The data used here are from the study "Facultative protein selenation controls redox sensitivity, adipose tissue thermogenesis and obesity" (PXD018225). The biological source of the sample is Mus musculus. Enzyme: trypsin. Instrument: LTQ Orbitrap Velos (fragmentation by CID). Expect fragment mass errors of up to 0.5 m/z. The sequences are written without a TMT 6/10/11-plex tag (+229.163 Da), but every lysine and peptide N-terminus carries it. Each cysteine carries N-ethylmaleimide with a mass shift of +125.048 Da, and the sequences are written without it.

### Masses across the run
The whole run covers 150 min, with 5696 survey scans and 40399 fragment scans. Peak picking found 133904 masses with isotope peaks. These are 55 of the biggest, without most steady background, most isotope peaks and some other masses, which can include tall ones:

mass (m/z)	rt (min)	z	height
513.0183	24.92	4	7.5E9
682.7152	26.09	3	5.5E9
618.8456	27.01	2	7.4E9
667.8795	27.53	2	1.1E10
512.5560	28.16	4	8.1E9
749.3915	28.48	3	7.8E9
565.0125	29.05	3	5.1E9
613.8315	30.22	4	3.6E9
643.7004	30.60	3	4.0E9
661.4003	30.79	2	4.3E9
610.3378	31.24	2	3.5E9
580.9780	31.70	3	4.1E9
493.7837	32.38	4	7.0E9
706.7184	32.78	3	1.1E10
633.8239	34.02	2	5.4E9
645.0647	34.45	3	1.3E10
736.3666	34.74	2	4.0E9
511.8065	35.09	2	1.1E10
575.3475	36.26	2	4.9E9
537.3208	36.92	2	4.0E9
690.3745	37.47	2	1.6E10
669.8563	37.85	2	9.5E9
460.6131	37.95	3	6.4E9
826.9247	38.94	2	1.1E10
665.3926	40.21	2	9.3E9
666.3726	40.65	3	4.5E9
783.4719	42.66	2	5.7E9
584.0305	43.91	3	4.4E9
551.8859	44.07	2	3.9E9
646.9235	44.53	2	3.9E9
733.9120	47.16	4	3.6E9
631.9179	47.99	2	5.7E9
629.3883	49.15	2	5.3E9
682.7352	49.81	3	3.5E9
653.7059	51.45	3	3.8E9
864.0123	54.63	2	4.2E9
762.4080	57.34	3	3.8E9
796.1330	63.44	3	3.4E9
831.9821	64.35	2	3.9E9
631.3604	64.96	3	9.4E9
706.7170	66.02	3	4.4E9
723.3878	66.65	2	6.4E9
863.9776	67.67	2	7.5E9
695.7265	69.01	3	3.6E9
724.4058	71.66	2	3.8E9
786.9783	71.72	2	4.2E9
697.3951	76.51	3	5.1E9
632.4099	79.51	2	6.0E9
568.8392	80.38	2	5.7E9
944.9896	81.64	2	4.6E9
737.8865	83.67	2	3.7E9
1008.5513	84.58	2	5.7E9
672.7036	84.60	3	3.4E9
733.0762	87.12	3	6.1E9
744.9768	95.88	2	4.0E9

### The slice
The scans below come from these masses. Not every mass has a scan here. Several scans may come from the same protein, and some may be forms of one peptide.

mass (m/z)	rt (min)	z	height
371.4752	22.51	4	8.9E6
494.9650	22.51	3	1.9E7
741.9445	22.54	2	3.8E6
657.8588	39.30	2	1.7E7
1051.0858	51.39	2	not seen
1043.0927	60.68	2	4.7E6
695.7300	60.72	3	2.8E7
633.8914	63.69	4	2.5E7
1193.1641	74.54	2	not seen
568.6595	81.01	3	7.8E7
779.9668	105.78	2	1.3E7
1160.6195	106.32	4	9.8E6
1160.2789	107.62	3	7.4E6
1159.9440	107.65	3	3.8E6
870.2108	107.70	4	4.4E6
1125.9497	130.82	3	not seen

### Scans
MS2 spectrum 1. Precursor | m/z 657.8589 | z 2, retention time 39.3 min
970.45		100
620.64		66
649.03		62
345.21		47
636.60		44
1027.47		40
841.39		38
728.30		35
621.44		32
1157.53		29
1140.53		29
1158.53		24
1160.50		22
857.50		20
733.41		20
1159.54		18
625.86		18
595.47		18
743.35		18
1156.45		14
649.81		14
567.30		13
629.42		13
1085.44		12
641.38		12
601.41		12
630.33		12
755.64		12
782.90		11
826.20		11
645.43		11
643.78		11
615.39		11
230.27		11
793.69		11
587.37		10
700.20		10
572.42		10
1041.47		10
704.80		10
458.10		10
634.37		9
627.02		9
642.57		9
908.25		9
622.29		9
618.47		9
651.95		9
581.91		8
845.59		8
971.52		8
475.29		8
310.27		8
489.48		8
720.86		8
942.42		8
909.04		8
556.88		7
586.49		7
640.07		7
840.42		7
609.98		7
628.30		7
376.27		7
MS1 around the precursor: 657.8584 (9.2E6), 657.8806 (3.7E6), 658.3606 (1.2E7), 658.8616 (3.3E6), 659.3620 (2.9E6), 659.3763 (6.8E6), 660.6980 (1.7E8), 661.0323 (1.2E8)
Marked peaks:
y3 345.21
b1 458.10
y5 587.37
a3 601.41
precursor-H2O++ 649.03
b4 728.30
y7 743.35
y8-NH3 840.42
b5 841.39
y8 857.50
a6 942.42
b6 970.45
b6 isotope 971.52
b7 1027.47
b8 1140.53
Possible sequences: {"CNGVLEGIR": 0.99}
Protein: Myosin-9 (Myh9, Q8VDD5) (or a close relative)

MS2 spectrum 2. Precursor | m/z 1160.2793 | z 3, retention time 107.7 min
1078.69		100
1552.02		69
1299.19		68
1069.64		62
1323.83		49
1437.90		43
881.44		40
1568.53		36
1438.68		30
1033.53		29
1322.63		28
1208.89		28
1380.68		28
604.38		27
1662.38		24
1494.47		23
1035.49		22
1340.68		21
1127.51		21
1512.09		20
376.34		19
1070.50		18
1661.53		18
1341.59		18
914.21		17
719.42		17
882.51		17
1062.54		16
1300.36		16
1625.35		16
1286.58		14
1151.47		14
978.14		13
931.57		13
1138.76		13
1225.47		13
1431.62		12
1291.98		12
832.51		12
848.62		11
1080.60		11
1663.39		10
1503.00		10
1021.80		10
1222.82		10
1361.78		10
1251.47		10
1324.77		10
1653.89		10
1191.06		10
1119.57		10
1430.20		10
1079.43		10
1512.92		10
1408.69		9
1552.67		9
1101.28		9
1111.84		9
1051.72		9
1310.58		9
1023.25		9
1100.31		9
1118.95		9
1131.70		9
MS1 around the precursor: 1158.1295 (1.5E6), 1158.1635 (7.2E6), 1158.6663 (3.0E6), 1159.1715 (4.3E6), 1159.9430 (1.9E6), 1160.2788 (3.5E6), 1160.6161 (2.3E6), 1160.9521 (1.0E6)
Marked peaks:
y1 376.34
y3 604.38
y4 719.42
y5 832.51
b5 881.44
b5 isotope 882.51
b11++ 914.21
y6 931.57
b12++ 978.14
b13++ 1021.80
y7 1062.54
y14++ 1069.64
b14++ 1078.69
y15++ or b15++ 1127.51
y16++ 1191.06
b16++ 1208.89
y18++ 1299.19
y9 or b9-H2O 1322.63
b18++ 1323.83
b9 1340.68
b9 isotope 1341.59
b19++ 1380.68
b20++ 1437.90
b21++ 1494.47
y21++ 1512.09
b22++ 1552.02
y22++ 1568.53
Possible sequences: {"ILFYDSEQDKEQSNPYMVLDIDK selected as M+1": 0.98}
Protein: Rho-associated protein kinase 2 (Rock2, P70336)

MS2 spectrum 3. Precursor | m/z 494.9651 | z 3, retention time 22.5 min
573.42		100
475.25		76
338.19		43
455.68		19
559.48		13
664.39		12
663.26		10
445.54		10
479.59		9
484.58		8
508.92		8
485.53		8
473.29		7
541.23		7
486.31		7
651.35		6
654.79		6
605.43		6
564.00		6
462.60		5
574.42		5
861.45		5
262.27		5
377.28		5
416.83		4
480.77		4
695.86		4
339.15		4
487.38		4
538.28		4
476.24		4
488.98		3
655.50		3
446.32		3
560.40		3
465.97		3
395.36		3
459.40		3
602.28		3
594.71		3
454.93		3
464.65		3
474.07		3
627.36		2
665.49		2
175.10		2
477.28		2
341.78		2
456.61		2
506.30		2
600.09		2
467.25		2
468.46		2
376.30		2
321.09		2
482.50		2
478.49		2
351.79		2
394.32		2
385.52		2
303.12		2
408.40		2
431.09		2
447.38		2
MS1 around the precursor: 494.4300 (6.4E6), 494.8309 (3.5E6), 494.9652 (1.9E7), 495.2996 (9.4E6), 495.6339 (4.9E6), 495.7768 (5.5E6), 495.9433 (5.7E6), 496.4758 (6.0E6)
Marked peaks:
y1 175.10
y2 338.19
y3 467.25
b7++ 508.92
y4 538.28
b8++ 573.42
y5 651.35
y7 861.45
Possible sequences: {"HRVPLLAEYR": 0.99}
Protein: Coiled-coil domain-containing protein 22 (Ccdc22, Q9JIG7)

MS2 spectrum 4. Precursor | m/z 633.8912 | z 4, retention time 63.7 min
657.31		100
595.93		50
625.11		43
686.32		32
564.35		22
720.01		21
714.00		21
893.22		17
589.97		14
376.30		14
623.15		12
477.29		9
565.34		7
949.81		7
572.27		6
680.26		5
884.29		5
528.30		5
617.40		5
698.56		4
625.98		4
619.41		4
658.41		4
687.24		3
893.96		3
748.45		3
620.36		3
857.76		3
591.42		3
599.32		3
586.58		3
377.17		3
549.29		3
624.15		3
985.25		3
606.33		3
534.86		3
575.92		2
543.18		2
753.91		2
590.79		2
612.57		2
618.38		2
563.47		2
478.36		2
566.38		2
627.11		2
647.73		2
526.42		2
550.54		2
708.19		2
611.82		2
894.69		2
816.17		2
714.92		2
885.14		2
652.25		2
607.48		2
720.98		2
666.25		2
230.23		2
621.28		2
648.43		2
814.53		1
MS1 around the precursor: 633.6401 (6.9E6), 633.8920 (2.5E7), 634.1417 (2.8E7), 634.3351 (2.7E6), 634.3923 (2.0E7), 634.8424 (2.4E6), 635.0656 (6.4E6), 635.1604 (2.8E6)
Marked peaks:
y1 376.30
y1 isotope 377.17
y2 477.29
y2 isotope 478.36
y3 564.35
y3 isotope 565.34
b13+++ 595.93
y4-H2O 617.40
b15+++ 657.31
b16+++ or b8++ 686.32
b17+++ 720.01
y5 748.45
b12++ 857.76
b13++ 893.22
b14++ 949.81
b15++ 985.25
Possible sequences: {"IRSDLKAEALASAIASTK": 0.99}
Protein: Armadillo repeat-containing protein 1 (Armc1, Q9D7A8)

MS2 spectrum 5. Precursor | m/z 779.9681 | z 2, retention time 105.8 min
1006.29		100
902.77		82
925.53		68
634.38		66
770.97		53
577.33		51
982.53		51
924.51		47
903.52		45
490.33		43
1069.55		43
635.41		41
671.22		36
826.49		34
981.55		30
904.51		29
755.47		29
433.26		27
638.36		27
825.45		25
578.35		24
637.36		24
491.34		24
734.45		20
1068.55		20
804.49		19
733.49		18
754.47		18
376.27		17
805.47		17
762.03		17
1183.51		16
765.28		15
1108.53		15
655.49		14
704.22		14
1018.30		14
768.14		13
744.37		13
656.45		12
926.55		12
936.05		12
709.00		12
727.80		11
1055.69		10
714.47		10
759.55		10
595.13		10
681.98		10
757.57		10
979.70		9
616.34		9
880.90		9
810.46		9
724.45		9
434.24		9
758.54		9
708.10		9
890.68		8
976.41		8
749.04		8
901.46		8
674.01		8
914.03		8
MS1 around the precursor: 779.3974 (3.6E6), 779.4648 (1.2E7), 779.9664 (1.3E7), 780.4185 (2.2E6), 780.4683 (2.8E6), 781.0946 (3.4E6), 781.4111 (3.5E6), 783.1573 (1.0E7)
Marked peaks: no assignments
Possible sequences: no confident match

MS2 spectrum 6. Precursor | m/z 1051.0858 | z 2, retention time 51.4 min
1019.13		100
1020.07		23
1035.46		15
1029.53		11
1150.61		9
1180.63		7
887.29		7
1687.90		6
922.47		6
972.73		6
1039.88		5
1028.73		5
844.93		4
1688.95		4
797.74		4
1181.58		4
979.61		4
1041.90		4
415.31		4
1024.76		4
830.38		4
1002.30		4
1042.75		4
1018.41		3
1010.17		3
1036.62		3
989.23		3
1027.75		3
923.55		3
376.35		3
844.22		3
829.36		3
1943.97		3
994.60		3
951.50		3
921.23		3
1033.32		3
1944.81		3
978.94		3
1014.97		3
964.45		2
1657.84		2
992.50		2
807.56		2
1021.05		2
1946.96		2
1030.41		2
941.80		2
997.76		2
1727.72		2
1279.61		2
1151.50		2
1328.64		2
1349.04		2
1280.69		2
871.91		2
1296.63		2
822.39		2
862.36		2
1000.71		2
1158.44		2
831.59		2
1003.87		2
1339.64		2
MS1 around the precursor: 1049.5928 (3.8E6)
Marked peaks:
y1 376.35
y4 822.39
y9++ 829.36
y5 951.50
b4 964.45
b5 1035.46
b5 isotope 1036.62
b6 1150.61
b6 isotope 1151.50
b7 1279.61
b7 isotope 1280.69
y9 1657.84
Possible sequences: {"VDYKADEWLM[+15.9949]K": 0.90}
Protein: Myosin-9 (Myh9, Q8VDD5) (or a close relative)

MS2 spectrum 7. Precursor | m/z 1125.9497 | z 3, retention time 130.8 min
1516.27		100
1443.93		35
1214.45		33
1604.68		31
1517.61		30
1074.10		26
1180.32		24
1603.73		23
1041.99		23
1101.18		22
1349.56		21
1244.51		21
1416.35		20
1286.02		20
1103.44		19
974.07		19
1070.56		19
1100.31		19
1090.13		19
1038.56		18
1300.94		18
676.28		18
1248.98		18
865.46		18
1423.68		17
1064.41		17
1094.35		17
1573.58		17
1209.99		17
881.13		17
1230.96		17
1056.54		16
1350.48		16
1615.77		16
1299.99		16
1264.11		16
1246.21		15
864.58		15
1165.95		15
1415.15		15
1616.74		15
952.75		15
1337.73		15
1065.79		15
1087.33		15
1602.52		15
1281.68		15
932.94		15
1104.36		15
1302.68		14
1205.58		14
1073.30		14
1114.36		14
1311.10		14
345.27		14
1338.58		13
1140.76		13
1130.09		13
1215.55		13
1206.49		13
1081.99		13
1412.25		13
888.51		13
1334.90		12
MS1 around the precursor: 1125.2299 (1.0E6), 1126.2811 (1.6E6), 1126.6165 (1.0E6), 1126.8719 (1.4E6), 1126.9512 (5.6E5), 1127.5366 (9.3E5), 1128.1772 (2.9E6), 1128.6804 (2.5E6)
Marked peaks:
b1 345.27
y4 676.28
b12++ 881.13
y6 888.51
b14++ 974.07
b15++ 1038.56
b16++ 1074.10
y17++ 1165.95
b18++ 1180.32
b19++ 1244.51
b22++ 1415.15
y24++ 1516.27
y13 1615.77
y13 isotope 1616.74
Possible sequences: {"N[+0.9840]GFEPASLKEEVGEEAIVELVENGK": 0.70}
Protein: Myosin-9 (Myh9, Q8VDD5), if the peptide is right

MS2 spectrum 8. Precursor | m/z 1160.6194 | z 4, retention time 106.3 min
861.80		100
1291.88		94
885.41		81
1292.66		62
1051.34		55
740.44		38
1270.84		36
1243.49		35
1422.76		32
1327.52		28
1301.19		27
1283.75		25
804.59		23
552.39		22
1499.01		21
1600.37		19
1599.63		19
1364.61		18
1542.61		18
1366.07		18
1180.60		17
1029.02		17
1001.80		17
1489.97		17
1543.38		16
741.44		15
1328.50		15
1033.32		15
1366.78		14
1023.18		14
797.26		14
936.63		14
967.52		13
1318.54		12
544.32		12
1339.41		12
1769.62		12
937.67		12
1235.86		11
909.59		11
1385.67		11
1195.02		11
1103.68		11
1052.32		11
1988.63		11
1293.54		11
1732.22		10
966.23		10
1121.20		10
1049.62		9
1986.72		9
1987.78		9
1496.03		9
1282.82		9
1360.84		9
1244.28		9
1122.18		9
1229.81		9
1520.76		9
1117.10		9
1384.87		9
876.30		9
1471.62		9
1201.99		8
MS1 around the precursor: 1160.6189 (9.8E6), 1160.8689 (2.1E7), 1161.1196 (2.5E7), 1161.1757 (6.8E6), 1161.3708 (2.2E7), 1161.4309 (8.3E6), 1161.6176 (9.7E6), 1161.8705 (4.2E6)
Marked peaks:
b3 544.32
y6++ 552.39
b5 740.44
b5 isotope 741.44
y19+++ 861.80
y20+++ 885.41
b7 936.63
b8 1049.62
y6 1103.68
y25+++ 1121.20
y17++ 1195.02
y18++ 1243.49
y19-H2O++ 1282.82
y19++ 1291.88
y20++ 1327.52
b32+++ 1360.84
y21++ 1384.87
y9 1489.97
y22++ 1499.01
y23++ 1542.61
y24++ 1599.63
Possible sequences: {"NSLPVPVLETYNSCDAPPPLNNLSPYRDDGKEALK": 0.90}
Protein: Actin-binding protein WASF2 (Wasf2, Q8BH43)

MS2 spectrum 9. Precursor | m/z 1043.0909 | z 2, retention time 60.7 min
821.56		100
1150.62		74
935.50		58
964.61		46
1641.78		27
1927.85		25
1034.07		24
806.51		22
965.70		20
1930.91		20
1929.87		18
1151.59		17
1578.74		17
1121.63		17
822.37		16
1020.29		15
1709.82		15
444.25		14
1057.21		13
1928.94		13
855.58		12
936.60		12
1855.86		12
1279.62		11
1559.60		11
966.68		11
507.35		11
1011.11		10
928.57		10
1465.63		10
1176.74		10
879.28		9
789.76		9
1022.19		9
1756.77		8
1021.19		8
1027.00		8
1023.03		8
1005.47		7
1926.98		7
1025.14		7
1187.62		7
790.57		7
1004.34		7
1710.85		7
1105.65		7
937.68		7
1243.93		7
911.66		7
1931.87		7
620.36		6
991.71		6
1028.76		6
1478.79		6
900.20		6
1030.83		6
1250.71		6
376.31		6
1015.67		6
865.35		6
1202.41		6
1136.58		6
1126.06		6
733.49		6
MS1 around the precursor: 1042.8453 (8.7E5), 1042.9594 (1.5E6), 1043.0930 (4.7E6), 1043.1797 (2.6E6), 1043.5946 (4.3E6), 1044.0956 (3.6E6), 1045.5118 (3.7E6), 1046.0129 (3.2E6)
Compared with scan 6, this peptide measures about 15.99 Da lighter. The peaks in common include that scan's b4, b6, b7 and y1. Moved by the same mass, divided by the ion's charge: that scan's y4 to 806.51, y5 to 935.50, y9 to 1641.78, y9++ to 821.56.
Marked peaks:
y1 376.31
b2 444.25
y2 507.35
y3 620.36
b8++ 733.49
y4 806.51
y9++ 821.56
b10++ 855.58
y10++ 879.28
y5 935.50
b4 964.61
b4 isotope 965.70
precursor-H2O++ 1034.07
y7 1121.63
b6 1150.62
b6 isotope 1151.59
b7 1279.62
b8 1465.63
y8 1478.79
b9 1578.74
y9 1641.78
b10 1709.82
b10 isotope 1710.85
y10 1756.77
Possible sequences: {"VDYKADEWLMK": 0.99}
Protein: Myosin-9 (Myh9, Q8VDD5) (or a close relative)

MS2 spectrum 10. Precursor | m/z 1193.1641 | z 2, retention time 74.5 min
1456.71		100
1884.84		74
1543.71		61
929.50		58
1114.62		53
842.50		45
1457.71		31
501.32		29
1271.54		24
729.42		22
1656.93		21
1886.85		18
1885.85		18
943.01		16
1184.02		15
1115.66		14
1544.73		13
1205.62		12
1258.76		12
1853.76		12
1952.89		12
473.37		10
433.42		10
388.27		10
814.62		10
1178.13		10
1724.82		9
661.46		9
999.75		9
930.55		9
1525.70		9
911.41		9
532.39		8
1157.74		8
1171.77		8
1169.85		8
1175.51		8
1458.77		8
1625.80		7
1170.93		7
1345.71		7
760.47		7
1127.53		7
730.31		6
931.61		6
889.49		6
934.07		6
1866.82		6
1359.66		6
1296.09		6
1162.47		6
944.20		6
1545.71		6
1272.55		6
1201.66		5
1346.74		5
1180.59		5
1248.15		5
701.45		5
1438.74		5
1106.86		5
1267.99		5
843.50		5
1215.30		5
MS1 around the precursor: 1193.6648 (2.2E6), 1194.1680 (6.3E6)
Marked peaks:
b2 388.27
y2 433.42
a3 473.37
b3 501.32
y3 532.39
y4 661.46
a5 701.45
b5 729.42
b5 isotope 730.31
y5 760.47
a6 814.62
b6 842.50
b6 isotope 843.50
y6 889.49
b7-H2O 911.41
b7 929.50
b7 isotope 930.55
y16-H2O++ 934.07
y16++ 943.01
y17++ 999.75
y8 1114.62
y8 isotope 1115.66
b9 1127.53
precursor-H2O++ 1184.02
y9 1201.66
y10 1258.76
b11 1271.54
b11 isotope 1272.55
y11 1359.66
y12-H2O 1438.74
y12 1456.71
y12 isotope 1457.71
y13-H2O 1525.70
y13 1543.71
y13 isotope 1544.73
b14 1625.80
y14 1656.93
b15 1724.82
b16 1853.76
y16-H2O 1866.82
y16 1884.84
y16 isotope 1885.85
b17 1952.89
Possible sequences: {"ASLPMLSPTGSPQEVEVGK": 0.99}
Protein: C-type lectin domain family 2 member D (Clec2d, Q91V08)

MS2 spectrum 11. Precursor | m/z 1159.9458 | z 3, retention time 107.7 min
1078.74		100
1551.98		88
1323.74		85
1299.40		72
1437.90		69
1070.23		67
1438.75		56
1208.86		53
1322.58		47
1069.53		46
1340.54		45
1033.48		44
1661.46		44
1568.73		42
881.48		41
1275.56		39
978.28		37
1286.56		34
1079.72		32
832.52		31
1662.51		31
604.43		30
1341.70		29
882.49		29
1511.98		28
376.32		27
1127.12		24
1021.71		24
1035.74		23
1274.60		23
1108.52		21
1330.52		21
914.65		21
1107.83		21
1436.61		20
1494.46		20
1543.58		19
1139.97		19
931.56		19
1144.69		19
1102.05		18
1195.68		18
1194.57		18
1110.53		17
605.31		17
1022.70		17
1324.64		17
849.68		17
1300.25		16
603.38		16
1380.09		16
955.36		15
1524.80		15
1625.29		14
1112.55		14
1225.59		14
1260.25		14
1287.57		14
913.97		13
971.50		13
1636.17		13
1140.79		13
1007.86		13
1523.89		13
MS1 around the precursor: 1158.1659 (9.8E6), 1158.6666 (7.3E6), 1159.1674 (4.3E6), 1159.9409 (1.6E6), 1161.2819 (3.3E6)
Marked peaks:
y1 376.32
b3 603.38
y3 604.43
y5 832.52
b10++ 849.68
b5 881.48
b5 isotope 882.49
b11++ 913.97
y6 931.56
b12++ 978.28
b13++ 1021.71
y14++ 1069.53
b14++ 1078.74
y15++ or b15++ 1127.12
b16++ 1208.86
y8 or b8 1225.59
b17++ 1274.60
y18++ 1299.40
y9 1322.58
b18++ 1323.74
b9 1340.54
b9 isotope 1341.70
b19++ 1380.09
y10 1436.61
b20++ 1437.90
b21++ 1494.46
y21++ 1511.98
y11 1523.89
y11 isotope 1524.80
b22++ 1551.98
y22++ 1568.73
Possible sequences: {"ILFYDSEQDKEQSNPYMVLDIDK": 0.99}
Protein: Rho-associated protein kinase 2 (Rock2, P70336)

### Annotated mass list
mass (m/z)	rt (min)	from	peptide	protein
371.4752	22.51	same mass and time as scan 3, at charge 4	HRVPLLAEYR	Ccdc22
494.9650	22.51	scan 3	HRVPLLAEYR	Ccdc22
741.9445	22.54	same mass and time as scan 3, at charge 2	HRVPLLAEYR	Ccdc22
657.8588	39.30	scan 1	CNGVLEGIR	Myh9 (or a close relative)
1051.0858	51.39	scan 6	VDYKADEWLM[+15.9949]K	Myh9 (or a close relative)
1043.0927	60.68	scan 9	VDYKADEWLMK	Myh9 (or a close relative)
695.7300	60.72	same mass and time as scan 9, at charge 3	VDYKADEWLMK	Myh9 (or a close relative)
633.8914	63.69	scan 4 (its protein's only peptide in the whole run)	IRSDLKAEALASAIASTK	Armc1 (rests on one peptide)
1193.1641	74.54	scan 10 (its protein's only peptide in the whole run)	ASLPMLSPTGSPQEVEVGK	Clec2d (rests on one peptide)
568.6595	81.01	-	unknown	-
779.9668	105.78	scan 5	unknown	-
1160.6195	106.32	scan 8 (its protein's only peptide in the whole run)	NSLPVPVLETYNSCDAPPPLNNLSPYRDDGKEALK	Wasf2 (rests on one peptide)
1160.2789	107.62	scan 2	ILFYDSEQDKEQSNPYMVLDIDK selected as M+1	Rock2
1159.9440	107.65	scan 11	ILFYDSEQDKEQSNPYMVLDIDK	Rock2
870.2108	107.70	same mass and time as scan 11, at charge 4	ILFYDSEQDKEQSNPYMVLDIDK	Rock2
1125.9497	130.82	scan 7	N[+0.9840]GFEPASLKEEVGEEAIVELVENGK (uncertain)	Myh9, if the peptide is right

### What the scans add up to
- Scans 1, 6 and 9: 2 peptides of Myosin-9 (Myh9, Q8VDD5). These scans cover residues 577-587 and 694-702 of its 1960 residues. Each could also come from a close relative. Scan 7 may belong here too.